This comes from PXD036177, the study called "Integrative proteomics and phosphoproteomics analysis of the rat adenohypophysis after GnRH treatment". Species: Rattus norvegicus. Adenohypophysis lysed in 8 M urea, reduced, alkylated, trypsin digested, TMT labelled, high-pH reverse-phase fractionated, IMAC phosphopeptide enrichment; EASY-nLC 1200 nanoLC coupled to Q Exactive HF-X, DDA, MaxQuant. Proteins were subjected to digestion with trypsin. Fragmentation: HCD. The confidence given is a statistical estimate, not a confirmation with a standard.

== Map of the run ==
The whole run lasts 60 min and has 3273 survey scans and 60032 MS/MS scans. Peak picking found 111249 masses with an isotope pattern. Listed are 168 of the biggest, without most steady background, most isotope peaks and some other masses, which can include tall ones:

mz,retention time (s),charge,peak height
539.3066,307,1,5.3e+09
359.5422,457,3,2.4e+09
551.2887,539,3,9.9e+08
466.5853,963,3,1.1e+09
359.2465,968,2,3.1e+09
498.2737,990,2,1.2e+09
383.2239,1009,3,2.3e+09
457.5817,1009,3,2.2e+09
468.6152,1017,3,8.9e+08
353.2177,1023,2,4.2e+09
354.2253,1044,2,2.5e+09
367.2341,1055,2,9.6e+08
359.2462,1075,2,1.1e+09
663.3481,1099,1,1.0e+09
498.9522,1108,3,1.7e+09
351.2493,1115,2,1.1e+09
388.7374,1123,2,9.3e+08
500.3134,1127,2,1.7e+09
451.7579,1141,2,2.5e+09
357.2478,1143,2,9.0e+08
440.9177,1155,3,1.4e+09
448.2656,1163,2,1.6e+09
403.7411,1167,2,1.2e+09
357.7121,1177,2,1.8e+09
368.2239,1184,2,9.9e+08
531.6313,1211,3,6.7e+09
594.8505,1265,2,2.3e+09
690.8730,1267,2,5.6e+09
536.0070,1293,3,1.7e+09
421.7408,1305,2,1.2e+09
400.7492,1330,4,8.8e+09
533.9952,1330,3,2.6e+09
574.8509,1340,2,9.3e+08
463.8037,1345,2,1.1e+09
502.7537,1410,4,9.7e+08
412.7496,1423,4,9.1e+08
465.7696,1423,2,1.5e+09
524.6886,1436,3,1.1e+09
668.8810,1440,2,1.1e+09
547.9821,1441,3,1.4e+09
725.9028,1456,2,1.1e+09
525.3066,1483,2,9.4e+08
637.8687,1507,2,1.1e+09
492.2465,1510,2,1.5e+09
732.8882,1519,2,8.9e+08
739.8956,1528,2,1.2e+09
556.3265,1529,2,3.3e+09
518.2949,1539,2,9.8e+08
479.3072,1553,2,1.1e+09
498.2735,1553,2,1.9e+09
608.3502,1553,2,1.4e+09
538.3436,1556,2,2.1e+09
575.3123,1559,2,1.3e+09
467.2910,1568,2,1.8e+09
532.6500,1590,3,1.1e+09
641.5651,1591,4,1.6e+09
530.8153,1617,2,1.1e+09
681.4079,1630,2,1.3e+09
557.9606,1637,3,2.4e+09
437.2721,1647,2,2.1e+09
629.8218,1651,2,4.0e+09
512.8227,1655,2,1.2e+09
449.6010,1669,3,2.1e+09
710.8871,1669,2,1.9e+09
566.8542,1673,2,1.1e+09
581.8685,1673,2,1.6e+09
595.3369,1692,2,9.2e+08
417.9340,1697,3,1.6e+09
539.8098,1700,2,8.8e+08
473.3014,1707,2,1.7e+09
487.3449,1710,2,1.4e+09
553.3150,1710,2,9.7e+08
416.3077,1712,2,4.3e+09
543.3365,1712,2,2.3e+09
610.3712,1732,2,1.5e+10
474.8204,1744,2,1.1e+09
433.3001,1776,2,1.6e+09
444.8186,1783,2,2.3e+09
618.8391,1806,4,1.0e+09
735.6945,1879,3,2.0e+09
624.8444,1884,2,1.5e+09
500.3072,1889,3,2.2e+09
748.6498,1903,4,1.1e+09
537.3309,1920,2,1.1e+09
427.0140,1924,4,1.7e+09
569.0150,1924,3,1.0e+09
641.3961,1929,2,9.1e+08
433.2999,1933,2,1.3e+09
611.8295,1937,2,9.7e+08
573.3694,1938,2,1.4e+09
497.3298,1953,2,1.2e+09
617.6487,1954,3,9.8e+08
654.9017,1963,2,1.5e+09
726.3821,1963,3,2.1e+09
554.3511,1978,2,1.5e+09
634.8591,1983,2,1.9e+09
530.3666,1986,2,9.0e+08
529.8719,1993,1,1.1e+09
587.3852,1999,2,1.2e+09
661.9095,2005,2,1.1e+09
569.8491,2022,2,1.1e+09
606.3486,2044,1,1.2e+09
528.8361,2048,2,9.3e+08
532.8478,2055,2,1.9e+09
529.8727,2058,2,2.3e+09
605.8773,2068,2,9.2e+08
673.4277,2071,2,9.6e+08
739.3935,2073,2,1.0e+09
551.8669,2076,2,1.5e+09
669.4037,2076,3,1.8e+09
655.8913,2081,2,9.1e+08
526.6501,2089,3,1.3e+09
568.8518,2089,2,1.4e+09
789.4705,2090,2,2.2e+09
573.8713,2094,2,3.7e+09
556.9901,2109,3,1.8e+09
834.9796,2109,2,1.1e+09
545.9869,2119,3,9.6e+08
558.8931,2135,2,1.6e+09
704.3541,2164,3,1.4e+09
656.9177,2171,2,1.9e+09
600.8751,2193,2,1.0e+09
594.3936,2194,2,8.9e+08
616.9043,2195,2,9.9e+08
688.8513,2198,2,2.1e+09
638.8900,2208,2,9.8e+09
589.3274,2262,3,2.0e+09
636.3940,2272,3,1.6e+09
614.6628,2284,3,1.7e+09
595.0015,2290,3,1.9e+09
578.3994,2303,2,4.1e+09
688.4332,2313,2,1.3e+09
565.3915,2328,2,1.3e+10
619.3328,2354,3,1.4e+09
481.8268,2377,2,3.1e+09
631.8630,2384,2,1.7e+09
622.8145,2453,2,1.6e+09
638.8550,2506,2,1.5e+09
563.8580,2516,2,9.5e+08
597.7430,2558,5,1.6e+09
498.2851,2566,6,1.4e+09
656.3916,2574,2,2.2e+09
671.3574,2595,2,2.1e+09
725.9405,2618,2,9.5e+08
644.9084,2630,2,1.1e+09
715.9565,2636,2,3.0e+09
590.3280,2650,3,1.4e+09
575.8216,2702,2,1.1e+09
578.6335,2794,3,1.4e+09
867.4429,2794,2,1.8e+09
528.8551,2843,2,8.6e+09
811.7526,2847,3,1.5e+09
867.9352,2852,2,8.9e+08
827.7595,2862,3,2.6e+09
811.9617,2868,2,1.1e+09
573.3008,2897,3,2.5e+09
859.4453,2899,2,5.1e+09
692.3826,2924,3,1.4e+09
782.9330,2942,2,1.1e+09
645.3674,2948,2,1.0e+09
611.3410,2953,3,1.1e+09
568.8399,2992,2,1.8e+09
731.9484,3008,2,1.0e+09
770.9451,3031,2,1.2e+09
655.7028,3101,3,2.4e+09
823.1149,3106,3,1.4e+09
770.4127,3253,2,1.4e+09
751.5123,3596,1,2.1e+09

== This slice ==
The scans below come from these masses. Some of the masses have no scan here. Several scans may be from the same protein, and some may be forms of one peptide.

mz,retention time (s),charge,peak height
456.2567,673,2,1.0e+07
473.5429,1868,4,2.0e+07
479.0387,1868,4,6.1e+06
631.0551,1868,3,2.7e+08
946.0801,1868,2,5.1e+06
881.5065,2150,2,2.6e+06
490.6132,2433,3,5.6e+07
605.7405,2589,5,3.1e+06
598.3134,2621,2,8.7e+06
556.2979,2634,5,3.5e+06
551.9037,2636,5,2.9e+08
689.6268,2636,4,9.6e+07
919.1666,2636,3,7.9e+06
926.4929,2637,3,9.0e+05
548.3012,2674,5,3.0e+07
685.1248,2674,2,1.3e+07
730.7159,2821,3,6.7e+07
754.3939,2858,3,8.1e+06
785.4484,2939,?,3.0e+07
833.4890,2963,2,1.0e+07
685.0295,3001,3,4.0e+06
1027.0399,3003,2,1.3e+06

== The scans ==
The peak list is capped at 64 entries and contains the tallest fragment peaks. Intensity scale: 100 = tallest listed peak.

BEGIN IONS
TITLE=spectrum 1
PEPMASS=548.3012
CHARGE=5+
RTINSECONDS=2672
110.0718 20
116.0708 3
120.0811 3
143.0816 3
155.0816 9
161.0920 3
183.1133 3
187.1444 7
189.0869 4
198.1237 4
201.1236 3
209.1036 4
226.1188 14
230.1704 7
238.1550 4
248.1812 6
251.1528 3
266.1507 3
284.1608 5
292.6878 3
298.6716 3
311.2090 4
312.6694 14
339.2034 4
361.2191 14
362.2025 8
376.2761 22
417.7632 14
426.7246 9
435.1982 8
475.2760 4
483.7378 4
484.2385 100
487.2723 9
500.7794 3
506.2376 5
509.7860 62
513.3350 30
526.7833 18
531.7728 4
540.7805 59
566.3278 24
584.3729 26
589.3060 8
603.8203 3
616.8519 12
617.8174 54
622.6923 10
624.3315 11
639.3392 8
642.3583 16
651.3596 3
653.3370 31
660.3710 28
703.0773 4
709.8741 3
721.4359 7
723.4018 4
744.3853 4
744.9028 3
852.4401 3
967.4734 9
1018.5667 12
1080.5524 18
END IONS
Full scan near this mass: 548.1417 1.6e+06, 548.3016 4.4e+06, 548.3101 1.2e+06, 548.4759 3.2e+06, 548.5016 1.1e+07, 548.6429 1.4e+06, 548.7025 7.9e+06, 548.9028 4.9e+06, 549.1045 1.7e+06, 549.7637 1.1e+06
Fragment ions:
376.2761: y1+ +K[TMT6plex]
513.3350: y2+ +H
584.3729: y3+ +A
292.6878: y3++
721.4359: y4+ +H
361.2191: y4++
417.7632: y5++ +L
475.2760: y6++ +D
1018.5667: y7+ +S[Dehydrated]
509.7860: y7++
566.3278: y8++ +L
616.8519: y9++ +T
660.3710: y10++ +S
487.2723: b3+ +[TMT6plex]-AAD
624.3315: b4+ +H
312.6694: b4++
723.4018: b5+ +V
362.2025: b5++
852.4401: b6+ +E
426.7246: b6++
967.4734: b7+ +D
484.2385: b7++
1080.5524: b8+ +L
540.7805: b8++
589.3060: b9++ +P
617.8174: b10++ +G
653.3370: b11++ +A
709.8741: b12++ +L
500.7794: y7-H2O++
651.3596: y10-H2O++
531.7728: b8-H2O++
744.3853: b13-H2O++
155.0816: internal PG
161.0920: internal ST-CO
183.1133: internal LS[Dehydrated]
189.0869: internal ST
201.1236: internal LS
209.1036: internal HA
226.1188: internal PGA
251.1528: internal LH
266.1507: internal TLS[Dehydrated]-H2O
284.1608: internal TLS[Dehydrated]
339.2034: internal LPGA
435.1982: internal S[Dehydrated]DLH
110.0718: immonium H
230.1704: tag ion
Candidate sequences:
1. [TMT6plex]-AADHVEDLPGALSTLS[Dehydrated]DLHAHK[TMT6plex] (75%)
2. [TMT6plex]-AADHVEDLPGALSTLSD[Dehydrated]LHAHK[TMT6plex] (10%)
The peaks do not settle the modification site.

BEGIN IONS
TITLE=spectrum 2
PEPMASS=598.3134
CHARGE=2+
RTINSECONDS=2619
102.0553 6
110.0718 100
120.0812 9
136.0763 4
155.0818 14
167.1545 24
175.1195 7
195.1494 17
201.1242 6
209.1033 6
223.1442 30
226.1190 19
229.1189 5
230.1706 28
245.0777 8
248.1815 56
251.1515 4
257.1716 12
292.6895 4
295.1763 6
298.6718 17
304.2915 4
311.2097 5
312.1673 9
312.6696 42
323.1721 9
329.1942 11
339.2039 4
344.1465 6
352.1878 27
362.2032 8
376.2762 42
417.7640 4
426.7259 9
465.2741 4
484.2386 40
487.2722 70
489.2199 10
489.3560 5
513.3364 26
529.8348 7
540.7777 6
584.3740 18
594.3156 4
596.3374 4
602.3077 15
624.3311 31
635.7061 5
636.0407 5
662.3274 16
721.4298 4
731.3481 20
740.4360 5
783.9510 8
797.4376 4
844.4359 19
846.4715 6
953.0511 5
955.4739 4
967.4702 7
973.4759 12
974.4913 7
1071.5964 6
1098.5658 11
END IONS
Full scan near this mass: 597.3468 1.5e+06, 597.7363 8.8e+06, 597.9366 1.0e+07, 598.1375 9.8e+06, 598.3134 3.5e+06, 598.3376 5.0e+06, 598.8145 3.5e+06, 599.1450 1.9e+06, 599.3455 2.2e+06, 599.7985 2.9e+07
Fragment ions:
487.2722: b3+ +[TMT6plex]-AAD
624.3311: b4+ +H
312.6696: b4++
362.2032: b5++ +V
426.7259: b6++ +E
967.4702: b7+ +D
484.2386: b7++
540.7777: b8++ +L
596.3374: a4+
344.1465: internal VED
102.0553: immonium E
110.0718: immonium H
230.1706: tag ion
Candidate sequences:
1. [TMT6plex]-AADHVEDLP (95%)

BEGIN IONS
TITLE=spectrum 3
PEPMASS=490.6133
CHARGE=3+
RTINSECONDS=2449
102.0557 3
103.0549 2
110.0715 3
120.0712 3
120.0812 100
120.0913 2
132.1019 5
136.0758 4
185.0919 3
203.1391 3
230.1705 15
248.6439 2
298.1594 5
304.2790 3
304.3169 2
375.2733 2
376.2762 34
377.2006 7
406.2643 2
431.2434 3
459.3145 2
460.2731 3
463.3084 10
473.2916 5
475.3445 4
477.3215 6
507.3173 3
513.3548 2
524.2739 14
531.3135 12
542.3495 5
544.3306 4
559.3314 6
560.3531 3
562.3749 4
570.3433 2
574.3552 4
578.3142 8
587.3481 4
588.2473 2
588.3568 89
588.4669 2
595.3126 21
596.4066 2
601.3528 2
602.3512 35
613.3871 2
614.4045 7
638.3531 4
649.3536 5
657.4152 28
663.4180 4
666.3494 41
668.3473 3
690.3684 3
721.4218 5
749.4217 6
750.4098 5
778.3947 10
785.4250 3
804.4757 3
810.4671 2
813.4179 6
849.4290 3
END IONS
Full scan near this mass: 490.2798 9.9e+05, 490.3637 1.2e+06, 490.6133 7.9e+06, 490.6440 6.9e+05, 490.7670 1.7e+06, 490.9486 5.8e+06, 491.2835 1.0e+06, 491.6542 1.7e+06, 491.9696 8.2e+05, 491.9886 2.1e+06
Fragment ions:
376.2762: y1+ +K[TMT6plex]
477.3215: y2+ +T
560.3531: y3+ +T[Dehydrated]
657.4152: y4+ +P
804.4757: y5+ +F
377.2006: b1+ +[TMT6plex]-M[Oxidation]
524.2739: b2+ +F
595.3126: b3+ +A
666.3494: b4+ +A
813.4179: b5+ +F
459.3145: y2-H2O+
542.3495: y3-H2O+
460.2731: b2-CH4SO+
531.3135: b3-CH4SO+
602.3512: b4-CH4SO+
749.4217: b5-CH4SO+
638.3531: a4+
785.4250: a5+
185.0919: internal T[Dehydrated]T
120.0812: immonium F
230.1705: tag ion
Candidate sequences:
1. [TMT6plex]-M[Oxidation]FAAFPT[Dehydrated]TK[TMT6plex] (80%)
2. [TMT6plex]-M[Oxidation]FAAFPTT[Dehydrated]K[TMT6plex] (10%)
The peaks do not settle the modification site.

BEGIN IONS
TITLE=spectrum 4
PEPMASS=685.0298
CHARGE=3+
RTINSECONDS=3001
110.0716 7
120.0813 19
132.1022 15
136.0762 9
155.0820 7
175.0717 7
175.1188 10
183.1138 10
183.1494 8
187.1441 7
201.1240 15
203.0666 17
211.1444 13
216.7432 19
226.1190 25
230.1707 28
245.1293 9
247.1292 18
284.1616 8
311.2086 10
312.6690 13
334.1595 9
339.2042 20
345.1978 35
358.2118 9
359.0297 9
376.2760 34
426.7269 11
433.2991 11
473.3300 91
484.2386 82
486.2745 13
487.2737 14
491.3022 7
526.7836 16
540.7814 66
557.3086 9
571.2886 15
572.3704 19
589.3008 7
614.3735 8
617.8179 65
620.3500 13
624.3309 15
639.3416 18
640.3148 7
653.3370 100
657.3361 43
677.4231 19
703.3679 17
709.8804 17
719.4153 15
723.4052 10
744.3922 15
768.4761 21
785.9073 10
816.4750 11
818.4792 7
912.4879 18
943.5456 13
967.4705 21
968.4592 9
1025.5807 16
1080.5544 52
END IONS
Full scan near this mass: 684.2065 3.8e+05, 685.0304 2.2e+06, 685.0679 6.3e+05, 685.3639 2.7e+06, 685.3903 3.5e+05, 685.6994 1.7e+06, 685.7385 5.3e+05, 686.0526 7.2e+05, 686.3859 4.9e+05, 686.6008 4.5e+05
Compared with scan 2, the neutral mass is about 857.46 Da heavier. Shared peaks include scan 2's b3+, b4+, b4++, b6++, b7+, b7++ and b8++.
Fragment ions:
132.1022: y1+ +L
247.1292: y2+ +D
334.1595: y3+ +S
487.2737: b3+ +[TMT6plex]-AAD
624.3309: b4+ +H
312.6690: b4++
723.4052: b5+ +V
426.7269: b6++ +E
967.4705: b7+ +D
484.2386: b7++
1080.5544: b8+ +L
540.7814: b8++
617.8179: b10++ +PG
653.3370: b11++ +A
709.8804: b12++ +L
744.3922: b13-H2O++
155.0820: internal PG
175.0717: internal SD-CO
183.1138: internal LS-H2O
183.1494: internal LP-CO
201.1240: internal LS
203.0666: internal SD
211.1444: internal LP
226.1190: internal PGA
339.2042: internal LPGA
110.0716: immonium H
230.1707: tag ion
Candidate sequences:
1. [TMT6plex]-AADHVEDLPGALSTLSDL (99%)

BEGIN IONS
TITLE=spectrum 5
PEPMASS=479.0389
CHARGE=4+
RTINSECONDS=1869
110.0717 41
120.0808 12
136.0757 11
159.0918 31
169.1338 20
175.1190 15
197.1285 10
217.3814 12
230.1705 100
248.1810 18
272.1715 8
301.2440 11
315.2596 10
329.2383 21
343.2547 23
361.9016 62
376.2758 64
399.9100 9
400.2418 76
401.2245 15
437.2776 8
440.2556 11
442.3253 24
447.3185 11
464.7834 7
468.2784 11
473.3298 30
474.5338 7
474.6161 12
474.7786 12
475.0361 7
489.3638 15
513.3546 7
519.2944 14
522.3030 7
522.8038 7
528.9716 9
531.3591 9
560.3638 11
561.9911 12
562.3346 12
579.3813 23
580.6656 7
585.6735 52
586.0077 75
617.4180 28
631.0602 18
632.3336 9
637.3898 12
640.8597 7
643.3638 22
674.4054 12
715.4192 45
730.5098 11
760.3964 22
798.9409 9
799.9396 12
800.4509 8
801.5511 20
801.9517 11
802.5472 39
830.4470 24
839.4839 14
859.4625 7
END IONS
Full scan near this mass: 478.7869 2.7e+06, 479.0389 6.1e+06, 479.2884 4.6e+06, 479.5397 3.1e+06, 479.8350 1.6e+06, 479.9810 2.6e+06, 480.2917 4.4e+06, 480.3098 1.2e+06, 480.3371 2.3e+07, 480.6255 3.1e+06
Fragment ions:
376.2758: y1+ +K[TMT6plex]
489.3638: y2+ +I
531.3591: y5++ +K[TMT6plex]TN
400.2418: y6+++ +D[Cation:Na]
528.9716: y10+++
329.2383: b1+ +[TMT6plex]-V
442.3253: b2+ +L
715.4192: b5+ +SAD
301.2440: a1+
474.5338: parent-H2O++++
474.7786: parent-NH3++++
230.1705: tag ion
Candidate sequences:
1. [TMT6plex]-VLSADDK[TMT6plex]TNIK[TMT6plex] with a sodium ion in place of a proton (+21.982 Da) (unlocalised) (90%)

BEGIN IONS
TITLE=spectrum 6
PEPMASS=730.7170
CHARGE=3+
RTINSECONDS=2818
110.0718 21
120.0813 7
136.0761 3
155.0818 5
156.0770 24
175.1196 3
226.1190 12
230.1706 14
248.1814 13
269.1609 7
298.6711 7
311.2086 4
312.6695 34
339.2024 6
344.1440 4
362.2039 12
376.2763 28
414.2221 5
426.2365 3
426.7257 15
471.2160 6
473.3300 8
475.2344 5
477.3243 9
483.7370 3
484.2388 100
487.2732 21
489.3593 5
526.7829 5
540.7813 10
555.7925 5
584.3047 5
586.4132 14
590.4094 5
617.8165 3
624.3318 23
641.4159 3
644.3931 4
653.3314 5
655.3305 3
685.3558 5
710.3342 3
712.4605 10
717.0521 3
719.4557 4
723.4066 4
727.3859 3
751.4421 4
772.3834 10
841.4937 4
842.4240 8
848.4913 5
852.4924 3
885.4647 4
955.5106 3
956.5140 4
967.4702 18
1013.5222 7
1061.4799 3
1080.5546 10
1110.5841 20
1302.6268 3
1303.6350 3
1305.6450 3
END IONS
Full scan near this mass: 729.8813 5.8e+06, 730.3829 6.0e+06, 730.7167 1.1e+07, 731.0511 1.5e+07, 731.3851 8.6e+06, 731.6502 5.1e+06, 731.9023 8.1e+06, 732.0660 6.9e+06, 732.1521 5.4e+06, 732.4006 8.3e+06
Compared with scan 4, the neutral mass is about 137.06 Da heavier. Shared peaks include scan 4's b5+, b6++, b7+, b7++, b8+, b8++, b10++ and b11++. Shifted by that mass: scan 4's y1+ to 269.1609 (y2+ here), y3+ to 471.2160 (y4+ here).
Fragment ions:
156.0770: y1+ +H
269.1609: y2+ +L
471.2160: y4+ +SD
584.3047: y5+ +L
685.3558: y6+ +T
772.3834: y7+ +S
885.4647: y8+ +L
956.5140: y9+ +A
1013.5222: y10+ +G
1110.5841: y11+ +P
555.7925: y11++
487.2732: b3+ +[TMT6plex]-AAD
624.3318: b4+ +H
312.6695: b4++
723.4066: b5+ +V
362.2039: b5++
426.7257: b6++ +E
967.4702: b7+ +D
484.2388: b7++
1080.5546: b8+ +L
540.7813: b8++
617.8165: b10++ +PG
653.3314: b11++ +A
475.2344: b7-H2O++
155.0818: internal PG
226.1190: internal PGA
339.2024: internal LPGA
344.1440: internal VED
426.2365: internal PGALS
110.0718: immonium H
230.1706: tag ion
Candidate sequences:
1. [TMT6plex]-AADHVEDLPGALSTLSDLH (99%)

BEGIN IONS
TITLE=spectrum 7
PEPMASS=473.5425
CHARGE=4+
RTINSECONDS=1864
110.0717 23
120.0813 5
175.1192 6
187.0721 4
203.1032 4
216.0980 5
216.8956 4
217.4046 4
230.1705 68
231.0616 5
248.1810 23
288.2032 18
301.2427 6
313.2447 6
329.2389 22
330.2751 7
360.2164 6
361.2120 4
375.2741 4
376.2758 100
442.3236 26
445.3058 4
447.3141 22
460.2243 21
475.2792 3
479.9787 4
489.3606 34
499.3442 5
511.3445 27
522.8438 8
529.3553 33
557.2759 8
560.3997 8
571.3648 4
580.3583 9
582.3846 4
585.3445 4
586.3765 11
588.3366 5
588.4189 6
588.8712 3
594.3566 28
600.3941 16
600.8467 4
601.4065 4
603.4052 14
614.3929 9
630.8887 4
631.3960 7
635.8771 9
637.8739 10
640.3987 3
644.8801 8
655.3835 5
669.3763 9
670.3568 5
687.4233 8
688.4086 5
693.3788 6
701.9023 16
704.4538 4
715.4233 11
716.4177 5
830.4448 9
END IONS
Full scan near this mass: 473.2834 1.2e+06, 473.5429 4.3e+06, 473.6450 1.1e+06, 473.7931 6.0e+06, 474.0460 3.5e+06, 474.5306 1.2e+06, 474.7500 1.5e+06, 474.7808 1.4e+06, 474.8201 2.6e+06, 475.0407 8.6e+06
Against scan 5, this peptide measures about 21.99 Da lighter. Recurring here: scan 5's b1+, b2+, b5+, y1+ and y2+.
Fragment ions:
376.2758: y1+ +K[TMT6plex]
489.3606: y2+ +I
603.4052: y3+ +N
704.4538: y4+ +T
588.8712: y6++ +DK[TMT6plex]
329.2389: b1+ +[TMT6plex]-V
442.3236: b2+ +L
529.3553: b3+ +S
600.3941: b4+ +A
715.4233: b5+ +D
830.4448: b6+ +D
594.3566: b7++ +K[TMT6plex]
644.8801: b8++ +T
701.9023: b9++ +N
586.3765: y3-NH3+
687.4233: y4-NH3+
522.8438: y5-NH3++
580.3583: y6-NH3++
637.8739: y7-NH3++
716.4177: y9-H2O++
511.3445: b3-H2O+
582.3846: b4-H2O+
635.8771: b8-H2O++
301.2427: a1+
187.0721: internal AD
216.0980: internal TN
231.0616: internal DD
230.1705: tag ion
Candidate sequences:
1. [TMT6plex]-VLSADDK[TMT6plex]TNIK[TMT6plex] (99%)

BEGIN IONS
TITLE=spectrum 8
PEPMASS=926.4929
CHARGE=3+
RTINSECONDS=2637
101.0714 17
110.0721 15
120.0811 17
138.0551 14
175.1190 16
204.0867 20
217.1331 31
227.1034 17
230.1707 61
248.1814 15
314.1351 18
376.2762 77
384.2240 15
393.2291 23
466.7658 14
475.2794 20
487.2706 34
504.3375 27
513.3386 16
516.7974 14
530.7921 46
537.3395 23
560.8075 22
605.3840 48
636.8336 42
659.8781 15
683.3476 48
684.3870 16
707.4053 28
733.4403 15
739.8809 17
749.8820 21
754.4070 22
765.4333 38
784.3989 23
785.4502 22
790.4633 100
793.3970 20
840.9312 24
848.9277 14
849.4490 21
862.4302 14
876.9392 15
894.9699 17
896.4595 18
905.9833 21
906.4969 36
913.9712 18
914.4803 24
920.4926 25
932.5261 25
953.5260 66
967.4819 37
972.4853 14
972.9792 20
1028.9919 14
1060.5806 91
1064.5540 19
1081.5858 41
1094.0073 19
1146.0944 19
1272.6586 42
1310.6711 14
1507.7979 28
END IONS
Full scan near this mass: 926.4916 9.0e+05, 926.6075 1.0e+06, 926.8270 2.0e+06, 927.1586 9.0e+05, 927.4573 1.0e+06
Fragment ions: no ion series assigned
Candidate sequences: no peptide assigned

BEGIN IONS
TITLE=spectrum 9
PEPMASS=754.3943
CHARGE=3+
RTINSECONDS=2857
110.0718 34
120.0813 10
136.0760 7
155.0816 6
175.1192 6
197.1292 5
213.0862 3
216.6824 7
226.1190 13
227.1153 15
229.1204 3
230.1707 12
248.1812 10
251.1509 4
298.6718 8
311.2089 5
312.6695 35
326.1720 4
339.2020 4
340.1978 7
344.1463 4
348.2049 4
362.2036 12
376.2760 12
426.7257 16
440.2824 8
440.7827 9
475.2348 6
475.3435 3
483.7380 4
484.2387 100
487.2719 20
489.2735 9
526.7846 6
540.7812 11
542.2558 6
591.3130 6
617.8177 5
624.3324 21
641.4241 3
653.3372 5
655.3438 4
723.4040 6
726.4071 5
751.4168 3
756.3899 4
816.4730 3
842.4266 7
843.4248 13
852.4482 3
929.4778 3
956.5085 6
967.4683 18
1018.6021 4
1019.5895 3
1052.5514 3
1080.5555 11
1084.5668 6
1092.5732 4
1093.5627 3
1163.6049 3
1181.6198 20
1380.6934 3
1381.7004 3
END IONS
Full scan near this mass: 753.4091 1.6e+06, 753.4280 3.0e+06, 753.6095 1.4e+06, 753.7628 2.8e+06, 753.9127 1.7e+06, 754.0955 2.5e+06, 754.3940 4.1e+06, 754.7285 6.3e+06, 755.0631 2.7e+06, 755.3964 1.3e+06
Relative to scan 6, the neutral mass is about 71.03 Da heavier. Recurring here: scan 6's b5++, b6++, b7+, b7++, b8+, b8++, b10++ and b11++. Moved by the same mass: scan 6's y1+ to 227.1153 (y2+ here), y2+ to 340.1978 (y3+ here), y4+ to 542.2558 (y5+ here), y5+ to 655.3438 (y6+ here), y6+ to 756.3899 (y7+ here).
Fragment ions:
227.1153: y2+ +HA
340.1978: y3+ +L
542.2558: y5+ +SD
655.3438: y6+ +L
756.3899: y7+ +T
843.4248: y8+ +S
956.5085: y9+ +L
1084.5668: y11+ +GA
1181.6198: y12+ +P
591.3130: y12++
487.2719: b3+ +[TMT6plex]-AAD
624.3324: b4+ +H
312.6695: b4++
723.4040: b5+ +V
362.2036: b5++
852.4482: b6+ +E
426.7257: b6++
967.4683: b7+ +D
484.2387: b7++
1080.5555: b8+ +L
540.7812: b8++
617.8177: b10++ +PG
653.3372: b11++ +A
1163.6049: y12-H2O+
475.2348: b7-H2O++
155.0816: internal PG
226.1190: internal PGA
229.1204: internal VE
251.1509: internal LH
326.1720: internal DLP
339.2020: internal LPGA
344.1463: internal VED
110.0718: immonium H
230.1707: tag ion
Candidate sequences:
1. [TMT6plex]-AADHVEDLPGALSTLSDLHA (99%)

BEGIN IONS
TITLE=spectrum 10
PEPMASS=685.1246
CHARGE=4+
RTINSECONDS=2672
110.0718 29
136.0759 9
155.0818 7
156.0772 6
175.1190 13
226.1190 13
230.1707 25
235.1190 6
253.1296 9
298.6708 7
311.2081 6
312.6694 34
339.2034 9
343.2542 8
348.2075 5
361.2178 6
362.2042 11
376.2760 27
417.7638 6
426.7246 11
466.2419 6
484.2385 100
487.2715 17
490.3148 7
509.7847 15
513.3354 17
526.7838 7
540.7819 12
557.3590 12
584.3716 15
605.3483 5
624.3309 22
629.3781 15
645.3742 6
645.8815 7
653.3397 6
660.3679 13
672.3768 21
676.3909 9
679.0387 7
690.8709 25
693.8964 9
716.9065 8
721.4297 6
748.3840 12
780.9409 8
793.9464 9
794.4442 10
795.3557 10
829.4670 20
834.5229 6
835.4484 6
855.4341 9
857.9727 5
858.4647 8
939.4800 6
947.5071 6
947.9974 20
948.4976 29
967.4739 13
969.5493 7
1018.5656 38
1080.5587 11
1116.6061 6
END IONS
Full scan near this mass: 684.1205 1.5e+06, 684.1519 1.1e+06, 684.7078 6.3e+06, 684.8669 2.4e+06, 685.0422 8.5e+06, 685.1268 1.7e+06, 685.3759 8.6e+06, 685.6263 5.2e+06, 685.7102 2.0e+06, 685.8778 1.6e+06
Fragment ions:
376.2760: y1+ +K[TMT6plex]
513.3354: y2+ +H
584.3716: y3+ +A
721.4297: y4+ +H
361.2178: y4++
834.5229: y5+ +L
417.7638: y5++
1018.5656: y7+ +S[Dehydrated]D
509.7847: y7++
660.3679: y10++ +STL
716.9065: y11++ +L
780.9409: y13++ +GA
829.4670: y14++ +P
487.2715: b3+ +[TMT6plex]-AAD
624.3309: b4+ +H
312.6694: b4++
362.2042: b5++ +V
426.7246: b6++ +E
967.4739: b7+ +D
484.2385: b7++
1080.5587: b8+ +L
540.7819: b8++
653.3397: b11++ +PGA
939.4800: a7+
155.0818: internal PG
226.1190: internal PGA
339.2034: internal LPGA
110.0718: immonium H
230.1707: tag ion
Candidate sequences:
1. [TMT6plex]-AADHVEDLPGALSTLS[Dehydrated]DLHAHK[TMT6plex] (50%)
2. [TMT6plex]-AADHVEDLPGALSTLSD[Dehydrated]LHAHK[TMT6plex] (40%)
3. other (10%)
The peaks do not settle the modification site.

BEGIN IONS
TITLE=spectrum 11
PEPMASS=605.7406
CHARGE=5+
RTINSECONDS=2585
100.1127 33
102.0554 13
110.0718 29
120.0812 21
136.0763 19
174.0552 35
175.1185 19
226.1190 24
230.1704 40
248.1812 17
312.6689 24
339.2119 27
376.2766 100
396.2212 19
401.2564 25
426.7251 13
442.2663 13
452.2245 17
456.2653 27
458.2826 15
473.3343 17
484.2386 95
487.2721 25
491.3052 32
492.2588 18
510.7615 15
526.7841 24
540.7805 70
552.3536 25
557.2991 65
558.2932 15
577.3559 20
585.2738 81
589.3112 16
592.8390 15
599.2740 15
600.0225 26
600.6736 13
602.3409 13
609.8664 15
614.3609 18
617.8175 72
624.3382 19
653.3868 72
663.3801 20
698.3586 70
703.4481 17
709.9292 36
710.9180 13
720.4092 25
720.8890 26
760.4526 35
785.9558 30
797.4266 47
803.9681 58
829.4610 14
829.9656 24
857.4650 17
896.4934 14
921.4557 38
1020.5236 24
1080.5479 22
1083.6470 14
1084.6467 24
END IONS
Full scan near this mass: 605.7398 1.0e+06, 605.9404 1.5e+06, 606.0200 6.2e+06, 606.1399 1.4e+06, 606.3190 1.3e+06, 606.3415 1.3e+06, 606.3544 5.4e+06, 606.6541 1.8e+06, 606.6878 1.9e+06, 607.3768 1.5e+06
Against scan 9, the neutral mass is about 763.51 Da heavier. Recurring here: scan 9's b3+, b4+, b4++, b6++, b7++, b8+, b8++ and b10++.
Fragment ions:
175.1185: y1+ +R
552.3536: y7++
609.8664: y8++ +D
653.3868: y9++ +S
709.9292: y10++ +L
760.4526: y11++ +T
803.9681: y12++ +S
487.2721: b3+ +[TMT6plex]-AAD
624.3382: b4+ +H
312.6689: b4++
426.7251: b6++ +VE
484.2386: b7++ +D
1080.5479: b8+ +L
540.7805: b8++
589.3112: b9++ +P
617.8175: b10++ +G
602.3409: parent-NH3^5
226.1190: internal PGA
102.0554: immonium E
110.0718: immonium H
230.1704: tag ion
Candidate sequences:
1. [TMT6plex]-AADHVEDLPGALSTLSDLHAHK[TMT6plex]LR (99%)

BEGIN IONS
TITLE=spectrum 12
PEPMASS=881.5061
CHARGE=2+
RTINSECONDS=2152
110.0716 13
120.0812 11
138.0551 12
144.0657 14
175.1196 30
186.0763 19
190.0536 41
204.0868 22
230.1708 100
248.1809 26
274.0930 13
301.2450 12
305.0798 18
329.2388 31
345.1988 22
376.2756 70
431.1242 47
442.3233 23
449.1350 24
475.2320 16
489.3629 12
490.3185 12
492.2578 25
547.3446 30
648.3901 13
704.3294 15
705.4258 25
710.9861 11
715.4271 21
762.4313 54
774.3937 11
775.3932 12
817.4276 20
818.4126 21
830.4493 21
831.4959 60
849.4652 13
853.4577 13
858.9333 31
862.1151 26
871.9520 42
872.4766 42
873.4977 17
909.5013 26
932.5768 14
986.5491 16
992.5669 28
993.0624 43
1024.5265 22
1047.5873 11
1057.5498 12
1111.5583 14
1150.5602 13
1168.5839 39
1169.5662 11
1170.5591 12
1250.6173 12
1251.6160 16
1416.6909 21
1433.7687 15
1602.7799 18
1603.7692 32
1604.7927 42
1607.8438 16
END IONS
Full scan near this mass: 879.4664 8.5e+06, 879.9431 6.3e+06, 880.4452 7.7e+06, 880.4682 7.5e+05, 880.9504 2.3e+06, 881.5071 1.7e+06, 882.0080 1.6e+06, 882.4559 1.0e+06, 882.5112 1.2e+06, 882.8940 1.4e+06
Fragment ions:
376.2756: y1+ +K[TMT6plex]
489.3629: y2+ +I
932.5768: y5+ +K[Succinyl]TN
1047.5873: y6+ +D
1433.7687: y10+
329.2388: b1+ +[TMT6plex]-V
442.3233: b2+ +L
715.4271: b5+ +SAD
830.4493: b6+ +D
301.2450: a1+
230.1708: tag ion
Candidate sequences:
1. [TMT6plex]-VLSADDK[Succinyl]TNIK[TMT6plex] (40%)
2. other (60%)

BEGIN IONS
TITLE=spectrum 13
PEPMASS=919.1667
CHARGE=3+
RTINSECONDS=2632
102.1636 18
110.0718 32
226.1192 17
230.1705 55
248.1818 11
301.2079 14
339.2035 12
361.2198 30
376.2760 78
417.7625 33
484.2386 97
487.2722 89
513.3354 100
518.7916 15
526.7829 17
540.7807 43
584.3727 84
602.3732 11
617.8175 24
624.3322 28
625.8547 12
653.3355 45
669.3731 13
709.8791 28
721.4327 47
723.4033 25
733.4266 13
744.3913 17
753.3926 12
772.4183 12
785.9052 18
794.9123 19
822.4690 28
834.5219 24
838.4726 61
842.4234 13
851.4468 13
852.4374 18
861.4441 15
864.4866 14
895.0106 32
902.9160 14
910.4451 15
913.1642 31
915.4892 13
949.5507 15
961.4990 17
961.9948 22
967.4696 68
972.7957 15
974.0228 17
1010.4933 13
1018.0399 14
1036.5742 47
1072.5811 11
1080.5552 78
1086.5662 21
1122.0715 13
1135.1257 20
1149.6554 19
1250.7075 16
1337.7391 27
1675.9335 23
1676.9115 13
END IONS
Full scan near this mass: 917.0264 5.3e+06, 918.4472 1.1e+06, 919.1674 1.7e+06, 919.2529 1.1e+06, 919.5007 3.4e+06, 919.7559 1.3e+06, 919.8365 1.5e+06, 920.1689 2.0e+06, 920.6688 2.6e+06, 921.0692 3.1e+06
Relative to scan 11, this peptide measures about 269.19 Da lighter. Recurring here: that scan's b3+, b4+, b7++, b8+, b8++ and b10++. Moved by the same mass, divided by the ion's charge: that scan's y7++ to 417.7625 (y5++ here), y9++ to 518.7916 (y7++ here), y11++ to 625.8547 (y9++ here), y12++ to 669.3731 (y10++ here).
Fragment ions:
376.2760: y1+ +K[TMT6plex]
513.3354: y2+ +H
584.3727: y3+ +A
721.4327: y4+ +H
361.2198: y4++
834.5219: y5+ +L
417.7625: y5++
949.5507: y6+ +D
1036.5742: y7+ +S
518.7916: y7++
1149.6554: y8+ +L
1250.7075: y9+ +T
625.8547: y9++
1337.7391: y10+ +S
669.3731: y10++
1675.9335: y14+
838.4726: y14++
895.0106: y15++ +L
301.2079: b1+ +[TMT6plex]-A
487.2722: b3+ +AD
624.3322: b4+ +H
723.4033: b5+ +V
852.4374: b6+ +E
967.4696: b7+ +D
484.2386: b7++
1080.5552: b8+ +L
540.7807: b8++
617.8175: b10++ +PG
653.3355: b11++ +A
709.8791: b12++ +L
753.3926: b13++ +S
961.4990: b17++
1018.0399: b18++ +L
1086.5662: b19++ +H
1122.0715: b20++ +A
744.3913: b13-H2O++
794.9123: b14-H2O++
913.1642: parent-H2O+++
226.1192: internal PGA
339.2035: internal LPGA
110.0718: immonium H
230.1705: tag ion
961.9948: b17++ M+1
Candidate sequences:
1. [TMT6plex]-AADHVEDLPGALSTLSDLHAHK[TMT6plex] (99%)

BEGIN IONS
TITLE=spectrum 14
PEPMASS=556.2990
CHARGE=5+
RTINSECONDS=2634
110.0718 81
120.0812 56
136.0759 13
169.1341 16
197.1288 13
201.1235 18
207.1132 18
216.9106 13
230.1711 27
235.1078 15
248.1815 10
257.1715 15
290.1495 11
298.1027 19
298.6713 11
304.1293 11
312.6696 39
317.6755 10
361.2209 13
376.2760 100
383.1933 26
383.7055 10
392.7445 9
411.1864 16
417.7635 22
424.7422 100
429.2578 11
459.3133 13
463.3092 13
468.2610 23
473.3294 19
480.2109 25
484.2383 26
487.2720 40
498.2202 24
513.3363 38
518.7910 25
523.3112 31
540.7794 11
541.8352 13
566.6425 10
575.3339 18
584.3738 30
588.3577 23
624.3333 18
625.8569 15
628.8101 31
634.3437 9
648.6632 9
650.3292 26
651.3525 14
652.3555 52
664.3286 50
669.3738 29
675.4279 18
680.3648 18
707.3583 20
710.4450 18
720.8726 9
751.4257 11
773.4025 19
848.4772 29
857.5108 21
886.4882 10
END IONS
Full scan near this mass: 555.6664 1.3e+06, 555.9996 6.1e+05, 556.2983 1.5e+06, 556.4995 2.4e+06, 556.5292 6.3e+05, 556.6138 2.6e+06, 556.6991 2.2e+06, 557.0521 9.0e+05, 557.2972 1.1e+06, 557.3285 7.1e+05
Fragment ions: no ion series assigned
Candidate sequences: unknown

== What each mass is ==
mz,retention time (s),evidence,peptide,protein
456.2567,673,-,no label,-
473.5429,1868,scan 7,[TMT6plex]-VLSADDK[TMT6plex]TNIK[TMT6plex],Hba1 (or a close relative)
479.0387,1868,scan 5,"[TMT6plex]-VLSADDK[TMT6plex]TNIK[TMT6plex] and a sodium ion in place of a proton (+21.982 Da), position not fixed by the fragments",Hba1 (or a close relative)
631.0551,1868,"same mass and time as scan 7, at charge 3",[TMT6plex]-VLSADDK[TMT6plex]TNIK[TMT6plex],Hba1 (or a close relative)
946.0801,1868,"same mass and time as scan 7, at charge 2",[TMT6plex]-VLSADDK[TMT6plex]TNIK[TMT6plex],Hba1 (or a close relative)
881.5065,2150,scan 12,[TMT6plex]-VLSADDK[Succinyl]TNIK[TMT6plex] (only a guess),"Hba1 (or a close relative), if the peptide is right"
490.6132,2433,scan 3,[TMT6plex]-M[Oxidation]FAAFPT[Dehydrated]TK[TMT6plex] (site uncertain),Hba1 (or a close relative)
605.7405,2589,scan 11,[TMT6plex]-AADHVEDLPGALSTLSDLHAHK[TMT6plex]LR,Hba1 (or a close relative)
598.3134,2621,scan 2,[TMT6plex]-AADHVEDLP,Hba1 (or a close relative)
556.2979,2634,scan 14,no label,-
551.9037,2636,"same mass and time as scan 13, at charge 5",[TMT6plex]-AADHVEDLPGALSTLSDLHAHK[TMT6plex],Hba1 (or a close relative)
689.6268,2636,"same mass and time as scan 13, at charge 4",[TMT6plex]-AADHVEDLPGALSTLSDLHAHK[TMT6plex],Hba1 (or a close relative)
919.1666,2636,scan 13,[TMT6plex]-AADHVEDLPGALSTLSDLHAHK[TMT6plex],Hba1 (or a close relative)
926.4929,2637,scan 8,no label,-
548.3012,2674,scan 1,[TMT6plex]-AADHVEDLPGALSTLS[Dehydrated]DLHAHK[TMT6plex] (site uncertain),Hba1 (or a close relative)
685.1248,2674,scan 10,[TMT6plex]-AADHVEDLPGALSTLS[Dehydrated]DLHAHK[TMT6plex] (site uncertain),Hba1 (or a close relative)
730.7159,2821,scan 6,[TMT6plex]-AADHVEDLPGALSTLSDLH,Hba1 (or a close relative)
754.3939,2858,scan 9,[TMT6plex]-AADHVEDLPGALSTLSDLHA,Hba1 (or a close relative)
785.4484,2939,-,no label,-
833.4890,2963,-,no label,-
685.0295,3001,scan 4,[TMT6plex]-AADHVEDLPGALSTLSDL,Hba1 (or a close relative)
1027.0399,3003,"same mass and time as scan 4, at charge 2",[TMT6plex]-AADHVEDLPGALSTLSDL,Hba1 (or a close relative)

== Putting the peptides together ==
- Scans 1, 2, 3, 4, 5, 6, 7, 9, 10, 11 and 13: 8 peptides of Hemoglobin subunit alpha-1/2 (Hba1, P01946). These scans cover residues 2-12, 33-41 and 70-93 of its 142 residues. Scan 12 may belong here too.